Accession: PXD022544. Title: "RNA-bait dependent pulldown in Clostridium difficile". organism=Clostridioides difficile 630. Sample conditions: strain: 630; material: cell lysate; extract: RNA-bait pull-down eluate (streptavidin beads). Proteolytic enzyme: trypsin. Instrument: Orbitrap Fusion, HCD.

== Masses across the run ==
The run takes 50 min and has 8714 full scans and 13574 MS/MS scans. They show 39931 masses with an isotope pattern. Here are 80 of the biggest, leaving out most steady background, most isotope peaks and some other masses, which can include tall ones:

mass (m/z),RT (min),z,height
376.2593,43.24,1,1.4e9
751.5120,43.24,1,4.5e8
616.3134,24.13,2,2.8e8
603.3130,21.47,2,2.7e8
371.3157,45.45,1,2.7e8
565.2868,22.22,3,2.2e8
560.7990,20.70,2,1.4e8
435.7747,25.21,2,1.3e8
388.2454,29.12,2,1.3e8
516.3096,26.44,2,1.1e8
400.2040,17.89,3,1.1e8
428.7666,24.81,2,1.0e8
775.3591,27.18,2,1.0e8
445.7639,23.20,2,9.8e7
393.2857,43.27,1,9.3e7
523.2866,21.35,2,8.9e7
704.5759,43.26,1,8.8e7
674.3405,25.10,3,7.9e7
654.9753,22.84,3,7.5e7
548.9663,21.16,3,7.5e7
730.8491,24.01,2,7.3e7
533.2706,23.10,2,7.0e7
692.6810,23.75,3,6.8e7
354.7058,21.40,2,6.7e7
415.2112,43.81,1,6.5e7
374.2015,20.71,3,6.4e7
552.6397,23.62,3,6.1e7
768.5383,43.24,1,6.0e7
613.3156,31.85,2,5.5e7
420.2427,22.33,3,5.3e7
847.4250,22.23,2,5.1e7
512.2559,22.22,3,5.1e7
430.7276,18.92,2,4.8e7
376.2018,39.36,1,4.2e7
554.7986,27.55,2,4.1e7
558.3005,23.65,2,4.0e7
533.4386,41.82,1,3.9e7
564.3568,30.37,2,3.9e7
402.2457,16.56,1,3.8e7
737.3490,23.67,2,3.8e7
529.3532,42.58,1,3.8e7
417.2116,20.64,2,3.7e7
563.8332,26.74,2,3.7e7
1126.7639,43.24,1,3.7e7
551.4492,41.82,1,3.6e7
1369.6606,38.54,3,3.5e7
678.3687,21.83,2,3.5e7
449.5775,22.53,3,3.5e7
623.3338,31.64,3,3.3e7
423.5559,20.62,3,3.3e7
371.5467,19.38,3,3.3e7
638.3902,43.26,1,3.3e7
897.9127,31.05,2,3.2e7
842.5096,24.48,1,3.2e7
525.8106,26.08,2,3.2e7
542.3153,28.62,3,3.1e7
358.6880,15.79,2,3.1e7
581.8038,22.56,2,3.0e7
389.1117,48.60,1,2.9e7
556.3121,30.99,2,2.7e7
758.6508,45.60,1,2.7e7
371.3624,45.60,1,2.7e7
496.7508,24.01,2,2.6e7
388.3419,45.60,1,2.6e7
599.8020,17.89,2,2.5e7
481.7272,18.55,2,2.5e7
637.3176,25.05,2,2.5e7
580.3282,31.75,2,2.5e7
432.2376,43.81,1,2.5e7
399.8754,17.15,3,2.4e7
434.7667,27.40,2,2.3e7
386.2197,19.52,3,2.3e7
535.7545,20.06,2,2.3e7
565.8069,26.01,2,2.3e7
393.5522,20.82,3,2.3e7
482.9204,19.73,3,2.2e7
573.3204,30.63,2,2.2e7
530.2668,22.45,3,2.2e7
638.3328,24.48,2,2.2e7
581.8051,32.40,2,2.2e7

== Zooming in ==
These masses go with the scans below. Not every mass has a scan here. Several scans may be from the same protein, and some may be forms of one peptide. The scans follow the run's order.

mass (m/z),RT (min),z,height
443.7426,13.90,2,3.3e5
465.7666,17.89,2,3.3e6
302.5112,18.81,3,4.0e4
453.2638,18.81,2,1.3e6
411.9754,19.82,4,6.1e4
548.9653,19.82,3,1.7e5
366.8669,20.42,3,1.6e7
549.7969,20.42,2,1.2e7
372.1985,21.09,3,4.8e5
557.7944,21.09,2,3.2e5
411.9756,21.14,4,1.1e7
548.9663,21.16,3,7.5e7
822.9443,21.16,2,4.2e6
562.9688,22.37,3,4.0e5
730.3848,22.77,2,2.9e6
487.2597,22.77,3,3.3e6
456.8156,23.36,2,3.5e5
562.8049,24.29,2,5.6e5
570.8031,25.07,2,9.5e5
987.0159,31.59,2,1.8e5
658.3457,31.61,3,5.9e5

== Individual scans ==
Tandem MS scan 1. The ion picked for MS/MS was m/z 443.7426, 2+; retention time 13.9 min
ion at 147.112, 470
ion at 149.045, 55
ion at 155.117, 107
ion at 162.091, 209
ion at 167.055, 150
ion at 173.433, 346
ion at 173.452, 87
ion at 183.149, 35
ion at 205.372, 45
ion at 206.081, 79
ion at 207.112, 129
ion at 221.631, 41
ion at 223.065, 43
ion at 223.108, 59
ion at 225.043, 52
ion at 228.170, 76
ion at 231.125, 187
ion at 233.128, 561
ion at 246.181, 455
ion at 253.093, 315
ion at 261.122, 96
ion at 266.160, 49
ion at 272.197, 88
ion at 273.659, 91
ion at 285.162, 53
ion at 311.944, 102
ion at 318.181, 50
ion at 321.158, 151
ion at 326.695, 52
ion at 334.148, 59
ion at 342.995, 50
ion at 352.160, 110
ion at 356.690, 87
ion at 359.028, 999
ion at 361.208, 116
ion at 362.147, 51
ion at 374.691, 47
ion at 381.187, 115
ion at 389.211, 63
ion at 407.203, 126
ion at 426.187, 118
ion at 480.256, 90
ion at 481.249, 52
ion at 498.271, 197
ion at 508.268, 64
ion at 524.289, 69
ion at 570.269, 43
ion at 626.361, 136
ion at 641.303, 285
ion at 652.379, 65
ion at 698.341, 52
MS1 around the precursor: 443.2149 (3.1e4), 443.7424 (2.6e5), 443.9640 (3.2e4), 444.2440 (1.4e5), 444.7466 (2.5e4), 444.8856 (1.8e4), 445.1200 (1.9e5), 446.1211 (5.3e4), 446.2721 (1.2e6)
Putative peptide: [Delta:H(2)C(2)]-AYKHDVK [0.85]
Protein: Electron transfer flavoprotein small subunit (etfB1, Q188I4)
Peak annotations:
147.11	y1
228.17	y2-H2O
233.13	a2
246.18	y2
261.12	b2
321.16	b5(2+)
352.16	HDV internal
361.21	y3
381.19	KHD internal
480.26	y4-H2O
498.27	y4
508.27	b4-H2O
626.36	y5
641.30	b5

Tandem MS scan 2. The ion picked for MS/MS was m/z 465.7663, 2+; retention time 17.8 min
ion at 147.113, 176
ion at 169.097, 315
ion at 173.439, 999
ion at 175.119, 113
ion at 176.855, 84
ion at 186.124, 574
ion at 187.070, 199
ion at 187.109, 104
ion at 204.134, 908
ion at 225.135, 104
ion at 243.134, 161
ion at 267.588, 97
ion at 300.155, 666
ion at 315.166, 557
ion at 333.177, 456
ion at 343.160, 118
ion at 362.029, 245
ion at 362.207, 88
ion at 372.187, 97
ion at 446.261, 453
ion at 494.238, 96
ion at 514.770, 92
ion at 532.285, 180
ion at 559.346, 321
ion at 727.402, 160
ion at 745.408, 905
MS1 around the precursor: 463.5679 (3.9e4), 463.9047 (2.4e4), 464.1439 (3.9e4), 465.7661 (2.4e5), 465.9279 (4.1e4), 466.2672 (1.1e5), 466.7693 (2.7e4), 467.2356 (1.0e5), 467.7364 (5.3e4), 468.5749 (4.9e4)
Putative peptide: GKGEILEGK [0.99]
Protein: Electron transfer flavoprotein small subunit (etfB1, Q188I4)
Peak annotations:
147.11	y1
169.10	b2-NH3
186.12	b2
187.07	GE internal
187.11	y2-NH3
204.13	y2
225.14	b3-H2O
243.13	EI internal
300.16	GEI internal
315.17	y3-H2O
333.18	y3
372.19	b4
446.26	y4
559.35	y5
727.40	b7
745.41	y7

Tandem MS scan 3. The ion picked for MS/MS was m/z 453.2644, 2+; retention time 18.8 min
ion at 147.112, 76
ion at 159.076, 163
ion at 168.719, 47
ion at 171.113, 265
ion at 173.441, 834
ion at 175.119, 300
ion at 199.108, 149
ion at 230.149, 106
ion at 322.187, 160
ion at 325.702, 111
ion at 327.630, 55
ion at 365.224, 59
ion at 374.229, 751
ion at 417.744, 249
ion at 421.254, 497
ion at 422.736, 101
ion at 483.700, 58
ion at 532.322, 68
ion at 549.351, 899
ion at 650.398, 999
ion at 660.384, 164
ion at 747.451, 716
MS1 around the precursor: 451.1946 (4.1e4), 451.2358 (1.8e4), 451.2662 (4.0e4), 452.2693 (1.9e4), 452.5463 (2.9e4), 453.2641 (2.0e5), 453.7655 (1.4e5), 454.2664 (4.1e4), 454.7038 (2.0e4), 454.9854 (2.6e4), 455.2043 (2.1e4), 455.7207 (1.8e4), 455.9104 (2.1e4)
Putative peptide: ASPTKVFR [0.99]
Protein: Electron transfer flavoprotein small subunit (etfB1, Q188I4)
Peak annotations:
159.08	b2
171.11	PT-CO internal
175.12	y1
199.11	PT internal
230.15	TK internal
322.19	y2
325.70	y5(2+)
365.22	y6-H2O(2+)
374.23	y6(2+)
417.74	y7(2+)
421.25	y3
532.32	y4-NH3
549.35	y4
650.40	y5
747.45	y6

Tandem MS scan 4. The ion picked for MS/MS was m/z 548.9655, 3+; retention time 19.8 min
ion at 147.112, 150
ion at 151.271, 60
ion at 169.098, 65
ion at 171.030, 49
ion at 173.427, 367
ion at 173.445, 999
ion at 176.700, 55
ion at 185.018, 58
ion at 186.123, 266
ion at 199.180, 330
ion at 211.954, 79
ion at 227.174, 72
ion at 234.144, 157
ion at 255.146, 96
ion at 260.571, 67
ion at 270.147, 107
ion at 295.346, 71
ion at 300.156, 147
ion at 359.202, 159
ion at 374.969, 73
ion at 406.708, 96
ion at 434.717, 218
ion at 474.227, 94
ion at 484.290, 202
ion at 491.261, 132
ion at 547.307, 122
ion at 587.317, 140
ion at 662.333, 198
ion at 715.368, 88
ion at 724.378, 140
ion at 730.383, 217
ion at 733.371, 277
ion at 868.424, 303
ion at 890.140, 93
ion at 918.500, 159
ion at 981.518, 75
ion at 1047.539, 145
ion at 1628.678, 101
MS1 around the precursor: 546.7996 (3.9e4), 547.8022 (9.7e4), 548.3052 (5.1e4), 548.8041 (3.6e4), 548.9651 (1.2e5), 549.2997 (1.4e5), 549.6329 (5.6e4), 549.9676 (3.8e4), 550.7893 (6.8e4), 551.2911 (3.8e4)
Compared with scan 2, this peptide measures about 714.36 Da heavier. Shared peaks include scan 2's b2 and y1. Shifted by that mass: scan 2's y3 to 1047.54 (y10 here).
Putative peptide: GKGEILEGKADEIASK [0.99]
Protein: Electron transfer flavoprotein small subunit (etfB1, Q188I4)
Peak annotations:
147.11	y1
169.10	b2-NH3
186.12	b2
234.14	y2
300.16	GEI internal
547.31	y5
662.33	y6
715.37	y7-H2O
730.38	y14(2+)
733.37	y7
1047.54	y10

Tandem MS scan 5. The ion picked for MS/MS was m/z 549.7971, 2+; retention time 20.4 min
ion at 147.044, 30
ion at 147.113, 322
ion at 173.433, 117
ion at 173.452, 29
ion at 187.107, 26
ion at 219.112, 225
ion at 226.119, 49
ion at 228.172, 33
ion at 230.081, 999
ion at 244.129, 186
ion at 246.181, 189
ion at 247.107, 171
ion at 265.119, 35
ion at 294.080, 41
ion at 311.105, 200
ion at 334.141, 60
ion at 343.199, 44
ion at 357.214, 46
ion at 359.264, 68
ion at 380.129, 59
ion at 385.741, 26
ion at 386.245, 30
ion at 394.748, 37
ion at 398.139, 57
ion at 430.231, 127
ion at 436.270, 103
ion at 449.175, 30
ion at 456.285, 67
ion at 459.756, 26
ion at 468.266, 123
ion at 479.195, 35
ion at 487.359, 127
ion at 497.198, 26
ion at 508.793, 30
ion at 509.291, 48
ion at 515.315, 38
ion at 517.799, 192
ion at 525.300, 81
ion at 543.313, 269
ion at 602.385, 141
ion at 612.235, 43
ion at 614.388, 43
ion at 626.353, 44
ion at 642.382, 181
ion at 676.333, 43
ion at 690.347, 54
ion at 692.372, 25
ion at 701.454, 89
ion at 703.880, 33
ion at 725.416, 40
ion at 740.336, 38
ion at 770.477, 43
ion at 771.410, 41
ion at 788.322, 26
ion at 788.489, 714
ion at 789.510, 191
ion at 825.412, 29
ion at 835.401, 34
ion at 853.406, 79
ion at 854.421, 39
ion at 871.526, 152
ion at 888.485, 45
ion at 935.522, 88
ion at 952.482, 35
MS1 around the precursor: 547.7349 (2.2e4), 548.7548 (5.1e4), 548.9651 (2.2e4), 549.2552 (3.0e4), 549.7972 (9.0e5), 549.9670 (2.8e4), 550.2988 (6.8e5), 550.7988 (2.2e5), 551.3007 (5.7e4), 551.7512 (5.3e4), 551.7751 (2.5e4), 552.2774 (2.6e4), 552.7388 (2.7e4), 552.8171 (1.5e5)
Putative peptide: YM[Oxidation]SVDKIVK [0.99]
Protein: Electron transfer flavoprotein small subunit (etfB1, Q188I4)
Peak annotations:
147.11	y1
228.17	y2-H2O
246.18	y2
247.11	b2-CH4SO
311.11	b2
334.14	b3-CH4SO
343.20	VDK internal
357.21	DKI internal
359.26	y3
380.13	b3-H2O
385.74	y7-H2O(2+)
394.75	y7(2+)
398.14	b3
430.23	SVDK internal
459.76	y8-NH3(2+)
468.27	y8(2+)
479.20	b4-H2O
487.36	y4
497.20	b4
517.80	precursor-CH4SO(2+)
602.39	y5
612.24	b5
676.33	b6-CH4SO
701.45	y6
740.34	b6
770.48	y7-H2O
788.49	y7
825.41	a7
835.40	b7-H2O
853.41	b7
871.53	y8-CH4SO
888.49	b8-CH4SO
935.52	y8
952.48	b8

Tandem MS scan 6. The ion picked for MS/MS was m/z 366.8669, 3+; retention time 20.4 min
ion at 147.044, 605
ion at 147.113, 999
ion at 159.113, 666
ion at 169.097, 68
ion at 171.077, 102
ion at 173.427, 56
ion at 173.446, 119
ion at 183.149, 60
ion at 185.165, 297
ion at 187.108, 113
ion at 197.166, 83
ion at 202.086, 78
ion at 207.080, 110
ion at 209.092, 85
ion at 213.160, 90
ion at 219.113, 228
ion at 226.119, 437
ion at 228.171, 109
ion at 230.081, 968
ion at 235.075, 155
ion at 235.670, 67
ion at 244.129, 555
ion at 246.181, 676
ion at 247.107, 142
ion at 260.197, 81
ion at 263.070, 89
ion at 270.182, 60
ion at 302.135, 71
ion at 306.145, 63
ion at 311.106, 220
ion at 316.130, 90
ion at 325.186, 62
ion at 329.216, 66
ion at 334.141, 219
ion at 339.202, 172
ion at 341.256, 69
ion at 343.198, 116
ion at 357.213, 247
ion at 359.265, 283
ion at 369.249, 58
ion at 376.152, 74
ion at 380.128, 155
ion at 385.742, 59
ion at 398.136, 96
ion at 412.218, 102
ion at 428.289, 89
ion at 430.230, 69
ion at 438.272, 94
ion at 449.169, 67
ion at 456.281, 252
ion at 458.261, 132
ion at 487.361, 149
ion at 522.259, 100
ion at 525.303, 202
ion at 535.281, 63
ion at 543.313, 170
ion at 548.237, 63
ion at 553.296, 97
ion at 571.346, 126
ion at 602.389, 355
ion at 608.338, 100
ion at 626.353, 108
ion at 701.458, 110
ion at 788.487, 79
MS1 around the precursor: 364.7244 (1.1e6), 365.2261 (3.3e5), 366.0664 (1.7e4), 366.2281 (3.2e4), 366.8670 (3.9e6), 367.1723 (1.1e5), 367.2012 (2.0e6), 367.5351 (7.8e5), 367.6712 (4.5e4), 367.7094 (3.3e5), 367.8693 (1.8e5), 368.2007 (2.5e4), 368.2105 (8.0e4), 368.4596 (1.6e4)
The same neutral mass as scan 5, in a different charge state and at about the same time. Recurring here: scan 5's b3, y1, y2, y3, y4, y5, y6 and y7.
Putative peptide: YM[Oxidation]SVDKIVK [0.99]
Protein: Electron transfer flavoprotein small subunit (etfB1, Q188I4)
Peak annotations:
147.11	y1
228.17	y2-H2O
235.67	y4-NH3(2+)
246.18	y2
247.11	b2-CH4SO
302.14	SVD internal
311.11	b2
334.14	b3-CH4SO
341.26	y3-H2O
343.20	VDK internal
357.21	DKI internal
359.27	y3
380.13	b3-H2O
385.74	y7-H2O(2+)
398.14	b3
430.23	SVDK internal
449.17	M[Oxidation]SVD internal
456.28	VDKI internal
487.36	y4
548.24	b5-CH4SO
602.39	y5
701.46	y6
788.49	y7

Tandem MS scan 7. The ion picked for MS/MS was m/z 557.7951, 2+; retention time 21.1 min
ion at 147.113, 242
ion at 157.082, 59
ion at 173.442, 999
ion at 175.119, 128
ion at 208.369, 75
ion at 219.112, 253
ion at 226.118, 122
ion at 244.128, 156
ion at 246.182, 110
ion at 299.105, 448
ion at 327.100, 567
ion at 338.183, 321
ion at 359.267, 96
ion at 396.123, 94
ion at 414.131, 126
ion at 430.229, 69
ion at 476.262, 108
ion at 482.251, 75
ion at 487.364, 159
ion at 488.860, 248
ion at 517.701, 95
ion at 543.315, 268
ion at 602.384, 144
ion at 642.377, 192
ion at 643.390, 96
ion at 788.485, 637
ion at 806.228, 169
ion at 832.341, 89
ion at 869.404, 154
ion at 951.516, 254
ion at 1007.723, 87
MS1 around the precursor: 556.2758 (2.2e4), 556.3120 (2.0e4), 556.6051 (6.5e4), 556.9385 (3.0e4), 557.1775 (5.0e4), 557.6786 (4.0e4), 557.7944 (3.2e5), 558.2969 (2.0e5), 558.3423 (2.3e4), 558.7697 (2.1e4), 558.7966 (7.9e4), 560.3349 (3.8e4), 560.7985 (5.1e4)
Against scan 5, the neutral mass is about 16.00 Da heavier. The peaks in common include that scan's y1, y2, y3, y4, y5 and y7. Shifted by that mass, divided by the ion's charge: scan 5's b2 to 327.10, b3 to 414.13, b7 to 869.40, y8 to 951.52, y8(2+) to 476.26.
Putative peptide: YM[Dioxidation]SVDKIVK [0.90]
Protein: Electron transfer flavoprotein small subunit (etfB1, Q188I4)
Peak annotations:
147.11	y1
244.13	DK internal
246.18	y2
299.11	a2
327.10	b2
359.27	y3
396.12	b3-H2O
414.13	b3
430.23	SVDK internal
476.26	y8(2+)
487.36	y4
602.38	y5
788.49	y7
869.40	b7
951.52	y8

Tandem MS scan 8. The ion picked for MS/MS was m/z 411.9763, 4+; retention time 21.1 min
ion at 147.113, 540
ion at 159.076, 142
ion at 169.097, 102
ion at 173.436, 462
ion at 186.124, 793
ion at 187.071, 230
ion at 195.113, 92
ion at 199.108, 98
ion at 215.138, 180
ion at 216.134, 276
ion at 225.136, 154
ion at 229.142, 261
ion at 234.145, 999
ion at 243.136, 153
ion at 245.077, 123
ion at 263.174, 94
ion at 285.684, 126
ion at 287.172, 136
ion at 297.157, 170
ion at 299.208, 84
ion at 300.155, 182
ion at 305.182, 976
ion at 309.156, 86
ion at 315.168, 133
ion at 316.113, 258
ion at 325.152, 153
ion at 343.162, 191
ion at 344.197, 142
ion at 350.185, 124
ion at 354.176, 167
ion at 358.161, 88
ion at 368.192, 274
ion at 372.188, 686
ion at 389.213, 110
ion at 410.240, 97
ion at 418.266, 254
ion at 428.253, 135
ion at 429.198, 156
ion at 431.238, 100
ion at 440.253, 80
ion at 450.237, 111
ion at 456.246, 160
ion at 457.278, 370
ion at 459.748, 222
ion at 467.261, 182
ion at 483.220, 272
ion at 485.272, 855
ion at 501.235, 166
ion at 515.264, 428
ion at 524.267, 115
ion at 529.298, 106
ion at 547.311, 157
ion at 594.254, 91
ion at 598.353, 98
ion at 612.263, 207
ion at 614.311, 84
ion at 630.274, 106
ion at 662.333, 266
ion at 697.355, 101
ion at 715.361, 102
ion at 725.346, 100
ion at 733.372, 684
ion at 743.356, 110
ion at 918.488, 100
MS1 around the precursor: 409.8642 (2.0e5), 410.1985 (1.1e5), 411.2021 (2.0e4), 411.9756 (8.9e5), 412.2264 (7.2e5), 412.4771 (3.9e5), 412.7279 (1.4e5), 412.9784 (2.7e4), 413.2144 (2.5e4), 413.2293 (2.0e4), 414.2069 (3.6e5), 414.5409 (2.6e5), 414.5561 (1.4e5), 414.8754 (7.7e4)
The same neutral mass as scan 4, in a different charge state. Shared peaks include that scan's b2, y1, y2, y5, y6 and y7.
Putative peptide: GKGEILEGKADEIASK [0.99]
Protein: Electron transfer flavoprotein small subunit (etfB1, Q188I4)
Peak annotations:
147.11	y1
159.08	AS internal
169.10	b2-NH3
186.12	b2
187.07	GE internal
215.14	EI-CO internal
216.13	y2-H2O
225.14	b3-H2O
234.15	y2
243.14	EI internal
245.08	DE internal
287.17	y3-H2O
297.16	KGE-H2O internal
300.16	GEI internal
305.18	y3
315.17	KGE internal
316.11	ADE internal
354.18	b4-H2O
358.16	DEI internal
372.19	b4
418.27	y4
428.25	KGEI internal
429.20	ADEI internal
431.24	y8(2+)
457.28	a5
459.75	y9(2+)
467.26	b5-H2O
485.27	b5
515.26	y10-H2O(2+)
524.27	y10(2+)
529.30	y5-H2O
547.31	y5
598.35	b6
614.31	b12(2+)
662.33	y6
715.36	y7-H2O
733.37	y7
918.49	y9

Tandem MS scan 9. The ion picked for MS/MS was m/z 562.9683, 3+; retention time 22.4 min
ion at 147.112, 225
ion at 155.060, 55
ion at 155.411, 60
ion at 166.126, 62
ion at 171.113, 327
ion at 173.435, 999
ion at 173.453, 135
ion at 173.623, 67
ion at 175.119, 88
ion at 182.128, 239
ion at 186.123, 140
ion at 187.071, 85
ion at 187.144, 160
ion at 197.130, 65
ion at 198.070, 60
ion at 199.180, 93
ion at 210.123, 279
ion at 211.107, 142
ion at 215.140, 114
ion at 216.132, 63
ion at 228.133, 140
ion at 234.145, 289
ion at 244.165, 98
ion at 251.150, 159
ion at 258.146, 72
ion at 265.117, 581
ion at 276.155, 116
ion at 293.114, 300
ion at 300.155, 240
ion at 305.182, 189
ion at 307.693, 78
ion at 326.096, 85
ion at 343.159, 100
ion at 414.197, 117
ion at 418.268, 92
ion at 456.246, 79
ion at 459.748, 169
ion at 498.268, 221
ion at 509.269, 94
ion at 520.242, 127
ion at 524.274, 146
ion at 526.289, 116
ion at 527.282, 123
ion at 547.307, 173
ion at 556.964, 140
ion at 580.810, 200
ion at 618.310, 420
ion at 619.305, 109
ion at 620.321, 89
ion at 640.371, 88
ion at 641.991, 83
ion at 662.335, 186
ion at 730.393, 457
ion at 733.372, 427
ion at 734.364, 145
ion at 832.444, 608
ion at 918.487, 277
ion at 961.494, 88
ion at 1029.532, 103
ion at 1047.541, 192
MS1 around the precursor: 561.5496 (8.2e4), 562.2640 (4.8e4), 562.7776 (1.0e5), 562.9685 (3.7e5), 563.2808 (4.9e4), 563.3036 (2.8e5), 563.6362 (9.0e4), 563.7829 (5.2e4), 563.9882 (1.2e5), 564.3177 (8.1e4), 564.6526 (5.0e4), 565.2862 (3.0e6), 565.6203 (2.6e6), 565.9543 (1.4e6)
Compared with scan 8, the neutral mass is about 42.01 Da heavier. The peaks in common include scan 8's y3, y4, y5, y6, y7, y9, y9(2+) and y10(2+). Moved by the same mass: that scan's b2 to 228.13, b4 to 414.20, b5 to 527.28, b6 to 640.37.
Putative peptide: [Acetyl]-GKGEILEGKADEIASK [0.70]; else GK[Acetyl]GEILEGKADEIASK [0.15]
Too few site-determining ions to place the modification firmly.
Protein: Electron transfer flavoprotein small subunit (etfB1, Q188I4)
Peak annotations for the first candidate:
147.11	y1
210.12	b2-H2O
211.11	b2-NH3
216.13	y2-H2O
228.13	b2
234.15	y2
300.16	GEI internal
305.18	y3
414.20	b4
418.27	y4
459.75	y9(2+)
509.27	b5-H2O
524.27	y10(2+)
527.28	b5
547.31	y5
556.96	precursor-H2O(3+)
580.81	y11(2+)
640.37	b6
662.34	y6
733.37	y7
918.49	y9

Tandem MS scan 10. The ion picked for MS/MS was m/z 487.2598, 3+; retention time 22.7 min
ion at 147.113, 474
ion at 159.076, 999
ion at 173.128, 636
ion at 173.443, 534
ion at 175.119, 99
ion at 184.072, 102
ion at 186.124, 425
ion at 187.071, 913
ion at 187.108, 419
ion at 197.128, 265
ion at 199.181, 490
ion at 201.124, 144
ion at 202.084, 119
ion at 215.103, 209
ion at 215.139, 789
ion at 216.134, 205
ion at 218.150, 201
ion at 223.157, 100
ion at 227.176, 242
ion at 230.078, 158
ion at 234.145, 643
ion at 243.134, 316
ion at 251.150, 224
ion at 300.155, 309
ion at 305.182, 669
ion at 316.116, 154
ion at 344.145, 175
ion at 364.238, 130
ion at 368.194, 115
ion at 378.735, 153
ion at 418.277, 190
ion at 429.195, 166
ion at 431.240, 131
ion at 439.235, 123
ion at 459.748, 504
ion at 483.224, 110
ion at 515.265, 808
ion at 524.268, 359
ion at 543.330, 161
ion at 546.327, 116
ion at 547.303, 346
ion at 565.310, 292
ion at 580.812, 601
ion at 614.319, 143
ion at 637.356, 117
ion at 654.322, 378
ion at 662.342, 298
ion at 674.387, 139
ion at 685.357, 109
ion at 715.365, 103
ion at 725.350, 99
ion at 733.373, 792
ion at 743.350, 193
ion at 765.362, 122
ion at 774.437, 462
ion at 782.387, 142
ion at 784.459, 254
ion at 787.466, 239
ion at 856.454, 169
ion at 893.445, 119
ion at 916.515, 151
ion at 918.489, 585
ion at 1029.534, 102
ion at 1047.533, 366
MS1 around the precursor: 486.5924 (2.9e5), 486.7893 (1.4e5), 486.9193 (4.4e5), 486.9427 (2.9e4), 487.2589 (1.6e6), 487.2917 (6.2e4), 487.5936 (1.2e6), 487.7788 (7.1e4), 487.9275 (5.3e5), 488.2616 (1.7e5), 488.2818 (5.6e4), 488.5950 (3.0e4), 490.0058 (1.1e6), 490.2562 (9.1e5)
Against scan 4, the neutral mass is about 185.12 Da lighter. Recurring here: scan 4's y1, y2, y5, y6, y7 and y10.
Putative peptide: GEILEGKADEIASK [0.99]
Protein: Electron transfer flavoprotein small subunit (etfB1, Q188I4)
Peak annotations:
147.11	y1
159.08	a2
186.12	GK internal
187.07	b2
199.18	IL-CO internal
201.12	y4-NH3(2+)
215.14	EI-CO internal
216.13	y2-H2O
227.18	IL internal
234.15	y2
243.13	EI internal
300.16	b3
305.18	y3
316.12	ADE internal
429.20	ADEI internal
431.24	y8(2+)
459.75	y9(2+)
515.27	y10-H2O(2+)
524.27	y10(2+)
547.30	y5
580.81	y11(2+)
637.36	y12(2+)
662.34	y6
715.37	y7-H2O
733.37	y7
918.49	y9
1047.53	y10

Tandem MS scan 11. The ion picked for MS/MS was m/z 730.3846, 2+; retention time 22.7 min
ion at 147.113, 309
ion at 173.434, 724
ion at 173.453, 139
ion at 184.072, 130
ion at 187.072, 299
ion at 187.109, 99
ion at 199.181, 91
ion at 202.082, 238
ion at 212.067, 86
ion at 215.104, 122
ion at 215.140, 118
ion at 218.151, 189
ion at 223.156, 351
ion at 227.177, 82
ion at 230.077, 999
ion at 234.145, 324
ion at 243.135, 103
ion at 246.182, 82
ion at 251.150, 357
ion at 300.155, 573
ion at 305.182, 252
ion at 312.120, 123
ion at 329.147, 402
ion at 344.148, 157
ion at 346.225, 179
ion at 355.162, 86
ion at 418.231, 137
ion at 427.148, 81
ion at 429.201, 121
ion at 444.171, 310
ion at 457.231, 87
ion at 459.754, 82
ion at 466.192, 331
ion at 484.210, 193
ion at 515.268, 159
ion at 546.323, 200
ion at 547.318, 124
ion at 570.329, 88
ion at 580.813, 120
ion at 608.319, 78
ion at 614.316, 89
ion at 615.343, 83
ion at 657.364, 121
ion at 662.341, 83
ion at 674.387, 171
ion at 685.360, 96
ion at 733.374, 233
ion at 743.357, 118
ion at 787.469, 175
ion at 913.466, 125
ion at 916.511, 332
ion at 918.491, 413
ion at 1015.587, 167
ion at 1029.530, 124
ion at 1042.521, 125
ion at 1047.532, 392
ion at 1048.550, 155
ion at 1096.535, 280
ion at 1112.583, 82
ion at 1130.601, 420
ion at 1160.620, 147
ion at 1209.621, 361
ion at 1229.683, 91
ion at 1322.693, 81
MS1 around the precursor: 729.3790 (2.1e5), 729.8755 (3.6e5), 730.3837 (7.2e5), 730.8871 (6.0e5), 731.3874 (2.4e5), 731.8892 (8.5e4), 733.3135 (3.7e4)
The same neutral mass as scan 10, at another charge and at about the same time. Recurring here: scan 10's y2, y3, y6, y7, y9, y9(2+), y10 and y11(2+).
Putative peptide: GEILEGKADEIASK [0.99]
Protein: Electron transfer flavoprotein small subunit (etfB1, Q188I4)
Peak annotations:
147.11	y1
187.07	b2
234.15	y2
300.16	b3
305.18	y3
429.20	ADEI internal
457.23	b9(2+)
459.75	y9(2+)
515.27	y10-H2O(2+)
547.32	y5
580.81	y11(2+)
662.34	y6
733.37	y7
913.47	b9
918.49	y9
1029.53	y10-H2O
1042.52	b10
1047.53	y10
1160.62	y11

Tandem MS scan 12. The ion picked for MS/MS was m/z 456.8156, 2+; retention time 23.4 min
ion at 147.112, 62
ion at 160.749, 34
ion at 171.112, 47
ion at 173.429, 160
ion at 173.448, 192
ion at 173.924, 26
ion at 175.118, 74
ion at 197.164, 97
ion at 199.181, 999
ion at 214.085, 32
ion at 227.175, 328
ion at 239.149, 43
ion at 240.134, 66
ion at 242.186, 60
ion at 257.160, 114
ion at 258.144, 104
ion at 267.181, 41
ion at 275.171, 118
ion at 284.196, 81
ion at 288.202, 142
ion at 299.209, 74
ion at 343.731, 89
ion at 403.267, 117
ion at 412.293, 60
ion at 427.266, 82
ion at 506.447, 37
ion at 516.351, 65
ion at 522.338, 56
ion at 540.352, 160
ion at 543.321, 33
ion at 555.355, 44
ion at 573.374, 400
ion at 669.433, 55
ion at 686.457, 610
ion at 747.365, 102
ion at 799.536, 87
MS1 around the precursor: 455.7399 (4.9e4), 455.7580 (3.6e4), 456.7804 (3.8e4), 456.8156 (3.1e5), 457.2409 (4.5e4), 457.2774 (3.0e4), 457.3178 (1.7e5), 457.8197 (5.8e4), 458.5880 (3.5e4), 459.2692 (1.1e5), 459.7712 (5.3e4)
Putative peptide: IIIGLKQK [0.99]
Protein: Electron transfer flavoprotein small subunit (etfB1, Q188I4)
Peak annotations:
147.11	y1
171.11	IG internal
199.18	a2
227.18	b2
242.19	LK internal
257.16	y2-H2O
258.14	y2-NH3
275.17	y2
284.20	IIG internal
299.21	GLK internal
343.73	y6(2+)
403.27	y3
412.29	IGLK internal
427.27	GLKQ internal
516.35	y4
573.37	y5
669.43	y6-NH3
686.46	y6
799.54	y7

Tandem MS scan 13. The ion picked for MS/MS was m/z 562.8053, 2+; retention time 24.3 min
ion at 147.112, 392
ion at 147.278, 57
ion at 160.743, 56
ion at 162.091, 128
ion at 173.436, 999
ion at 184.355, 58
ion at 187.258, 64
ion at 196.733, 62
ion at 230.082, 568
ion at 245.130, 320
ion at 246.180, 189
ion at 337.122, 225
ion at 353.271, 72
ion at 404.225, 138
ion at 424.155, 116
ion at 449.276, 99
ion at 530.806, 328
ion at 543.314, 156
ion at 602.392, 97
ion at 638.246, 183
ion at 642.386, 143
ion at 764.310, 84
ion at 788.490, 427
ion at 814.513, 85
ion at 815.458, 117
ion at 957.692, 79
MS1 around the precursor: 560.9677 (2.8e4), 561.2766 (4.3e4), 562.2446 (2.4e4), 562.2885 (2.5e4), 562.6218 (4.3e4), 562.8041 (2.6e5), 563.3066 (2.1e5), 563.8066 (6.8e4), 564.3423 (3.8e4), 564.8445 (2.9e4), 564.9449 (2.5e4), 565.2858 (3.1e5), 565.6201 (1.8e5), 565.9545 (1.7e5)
Compared with scan 5, the neutral mass is about 26.02 Da heavier. Recurring here: scan 5's y1, y2, y5 and y7. Moved by the same mass: that scan's b2 to 337.12, b3 to 424.16, b5 to 638.25.
Putative peptide: [Delta:H(2)C(2)]-YM[Oxidation]SVDKIVK [0.90]
Protein: Electron transfer flavoprotein small subunit (etfB1, Q188I4)
Peak annotations:
147.11	y1
162.09	a1
246.18	y2
337.12	b2
424.16	b3
530.81	precursor-CH4SO(2+)
602.39	y5
638.25	b5
788.49	y7

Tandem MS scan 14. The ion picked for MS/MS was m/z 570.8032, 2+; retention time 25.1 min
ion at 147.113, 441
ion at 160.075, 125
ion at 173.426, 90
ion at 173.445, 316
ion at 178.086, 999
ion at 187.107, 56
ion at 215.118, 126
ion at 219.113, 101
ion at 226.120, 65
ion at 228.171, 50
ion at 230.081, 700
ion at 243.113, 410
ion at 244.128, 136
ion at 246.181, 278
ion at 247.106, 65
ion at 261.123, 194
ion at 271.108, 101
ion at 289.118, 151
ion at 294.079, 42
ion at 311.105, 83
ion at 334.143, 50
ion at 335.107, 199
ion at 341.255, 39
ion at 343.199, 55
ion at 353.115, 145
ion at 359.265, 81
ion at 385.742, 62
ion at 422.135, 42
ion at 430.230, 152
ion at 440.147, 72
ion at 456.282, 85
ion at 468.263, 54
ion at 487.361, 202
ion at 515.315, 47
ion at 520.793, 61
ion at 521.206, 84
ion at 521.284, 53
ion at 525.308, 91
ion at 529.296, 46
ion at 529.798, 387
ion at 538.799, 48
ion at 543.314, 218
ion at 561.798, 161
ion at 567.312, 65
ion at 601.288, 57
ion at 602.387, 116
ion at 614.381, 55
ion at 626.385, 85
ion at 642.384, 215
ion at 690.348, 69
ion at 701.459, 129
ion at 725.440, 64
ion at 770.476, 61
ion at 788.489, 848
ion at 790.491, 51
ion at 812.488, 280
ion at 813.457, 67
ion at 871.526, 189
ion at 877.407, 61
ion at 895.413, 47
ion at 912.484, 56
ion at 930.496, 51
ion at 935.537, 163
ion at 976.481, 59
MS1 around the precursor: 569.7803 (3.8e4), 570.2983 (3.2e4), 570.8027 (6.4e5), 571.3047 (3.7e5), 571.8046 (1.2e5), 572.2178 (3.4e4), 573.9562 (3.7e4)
Against scan 5, the neutral mass is about 42.01 Da heavier. Shared peaks include that scan's y2, y3, y4, y5, y6, y7, y8 and y8(2+). Moved by the same mass: scan 5's b2 to 353.12, b3 to 440.15, b7 to 895.41.
Putative peptide: [Acetyl]-YM[Oxidation]SVDKIVK [0.85]
Protein: Electron transfer flavoprotein small subunit (etfB1, Q188I4)
Peak annotations:
147.11	y1
178.09	a1
187.11	SV internal
228.17	y2-H2O
244.13	DK internal
246.18	y2
289.12	b2-CH4SO
334.14	M[Oxidation]SV internal
335.11	b2-H2O
341.26	y3-H2O
343.20	VDK internal
353.12	b2
359.27	y3
385.74	y7-H2O(2+)
422.14	b3-H2O
430.23	SVDK internal
440.15	b3
456.28	VDKI internal
468.26	y8(2+)
487.36	y4
521.21	b4-H2O
538.80	precursor-CH4SO(2+)
561.80	precursor-H2O(2+)
602.39	y5
701.46	y6
770.48	y7-H2O
788.49	y7
871.53	y8-CH4SO
877.41	b7-H2O
895.41	b7
930.50	b8-CH4SO
935.54	y8
976.48	b8-H2O

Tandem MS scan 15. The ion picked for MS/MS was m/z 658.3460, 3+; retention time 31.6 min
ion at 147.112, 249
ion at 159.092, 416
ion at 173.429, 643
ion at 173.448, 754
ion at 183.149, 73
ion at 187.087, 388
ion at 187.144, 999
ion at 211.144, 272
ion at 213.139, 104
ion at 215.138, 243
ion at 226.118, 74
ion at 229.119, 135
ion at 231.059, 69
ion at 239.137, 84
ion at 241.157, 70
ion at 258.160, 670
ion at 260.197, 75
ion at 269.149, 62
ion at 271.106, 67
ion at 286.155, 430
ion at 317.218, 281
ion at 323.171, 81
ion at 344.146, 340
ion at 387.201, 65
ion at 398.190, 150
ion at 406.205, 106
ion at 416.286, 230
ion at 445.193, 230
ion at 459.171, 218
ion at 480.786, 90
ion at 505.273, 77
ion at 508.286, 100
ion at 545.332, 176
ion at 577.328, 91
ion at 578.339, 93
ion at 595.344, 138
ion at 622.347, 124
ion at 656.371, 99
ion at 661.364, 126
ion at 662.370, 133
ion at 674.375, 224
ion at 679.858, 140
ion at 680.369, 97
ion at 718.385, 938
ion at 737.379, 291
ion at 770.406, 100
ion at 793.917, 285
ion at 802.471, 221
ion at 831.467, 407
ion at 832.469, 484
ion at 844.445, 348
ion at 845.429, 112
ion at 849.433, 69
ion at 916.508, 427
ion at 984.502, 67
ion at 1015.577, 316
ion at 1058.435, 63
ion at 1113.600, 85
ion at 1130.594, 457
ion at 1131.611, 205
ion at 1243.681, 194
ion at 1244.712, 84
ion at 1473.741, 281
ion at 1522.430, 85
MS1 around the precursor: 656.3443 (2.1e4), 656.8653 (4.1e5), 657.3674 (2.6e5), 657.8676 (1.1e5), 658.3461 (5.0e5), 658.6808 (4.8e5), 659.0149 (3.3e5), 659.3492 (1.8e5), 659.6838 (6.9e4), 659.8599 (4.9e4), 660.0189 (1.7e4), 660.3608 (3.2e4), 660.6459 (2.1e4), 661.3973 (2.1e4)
Putative peptide: VWTIDDLDVNKEEVGLK [0.99]
Protein: Electron transfer flavoprotein small subunit (etfB1, Q188I4)
Peak annotations:
147.11	y1
159.09	Imm-W
187.14	TI-CO internal
215.14	TI internal
229.12	ID internal
231.06	DD internal
258.16	a2
260.20	y2
286.16	b2
317.22	y3
344.15	IDD internal
387.20	b3
416.29	y4
445.19	TIDD internal
459.17	DDLD internal
508.29	y9(2+)
545.33	y5
622.35	y11(2+)
656.37	y6-H2O
674.38	y6
679.86	y12(2+)
737.38	y13(2+)
793.92	y14(2+)
802.47	y7
844.45	y15(2+)
916.51	y8
1015.58	y9
1130.59	y10
1243.68	y11
1473.74	y13

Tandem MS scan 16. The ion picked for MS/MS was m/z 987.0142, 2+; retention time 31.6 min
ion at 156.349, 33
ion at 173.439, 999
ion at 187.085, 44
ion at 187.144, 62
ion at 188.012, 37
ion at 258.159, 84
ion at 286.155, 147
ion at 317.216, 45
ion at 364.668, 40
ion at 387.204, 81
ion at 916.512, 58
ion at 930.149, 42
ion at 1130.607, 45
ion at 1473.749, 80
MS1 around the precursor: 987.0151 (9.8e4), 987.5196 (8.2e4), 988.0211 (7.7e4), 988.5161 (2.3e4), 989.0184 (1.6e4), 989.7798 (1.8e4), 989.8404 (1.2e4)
The same neutral mass as scan 15, at another charge and at about the same time. Shared peaks include that scan's b2, b3, y3, y8, y10 and y13.
Putative peptide: VWTIDDLDVNKEEVGLK [0.90]
Protein: Electron transfer flavoprotein small subunit (etfB1, Q188I4)
Peak annotations:
258.16	a2
286.16	b2
317.22	y3
387.20	b3
916.51	y8
1130.61	y10
1473.75	y13

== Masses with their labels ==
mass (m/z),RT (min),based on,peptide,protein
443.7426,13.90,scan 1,[Delta:H(2)C(2)]-AYKHDVK,etfB1
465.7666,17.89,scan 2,GKGEILEGK,etfB1
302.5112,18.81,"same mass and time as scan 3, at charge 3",ASPTKVFR,etfB1
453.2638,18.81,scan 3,ASPTKVFR,etfB1
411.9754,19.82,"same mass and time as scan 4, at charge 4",GKGEILEGKADEIASK,etfB1
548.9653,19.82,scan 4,GKGEILEGKADEIASK,etfB1
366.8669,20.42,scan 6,YM[Oxidation]SVDKIVK,etfB1
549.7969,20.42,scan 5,YM[Oxidation]SVDKIVK,etfB1
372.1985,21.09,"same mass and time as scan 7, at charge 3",YM[Dioxidation]SVDKIVK,etfB1
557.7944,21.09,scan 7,YM[Dioxidation]SVDKIVK,etfB1
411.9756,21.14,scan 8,GKGEILEGKADEIASK,etfB1
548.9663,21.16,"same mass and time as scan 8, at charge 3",GKGEILEGKADEIASK,etfB1
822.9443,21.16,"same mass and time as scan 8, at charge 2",GKGEILEGKADEIASK,etfB1
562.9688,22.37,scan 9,[Acetyl]-GKGEILEGKADEIASK (site uncertain),etfB1
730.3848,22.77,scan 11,GEILEGKADEIASK,etfB1
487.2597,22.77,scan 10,GEILEGKADEIASK,etfB1
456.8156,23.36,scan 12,IIIGLKQK,etfB1
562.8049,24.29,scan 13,[Delta:H(2)C(2)]-YM[Oxidation]SVDKIVK,etfB1
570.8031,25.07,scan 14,[Acetyl]-YM[Oxidation]SVDKIVK,etfB1
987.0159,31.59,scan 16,VWTIDDLDVNKEEVGLK,etfB1
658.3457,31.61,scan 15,VWTIDDLDVNKEEVGLK,etfB1

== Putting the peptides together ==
- Scans 1, 2, 3, 4, 5, 6, 7, 8, 9, 10, 11, 12, 13, 14, 15 and 16: 8 peptides of Electron transfer flavoprotein small subunit (etfB1, Q188I4). These scans cover residues 187-227 and 235-258 of its 261 residues.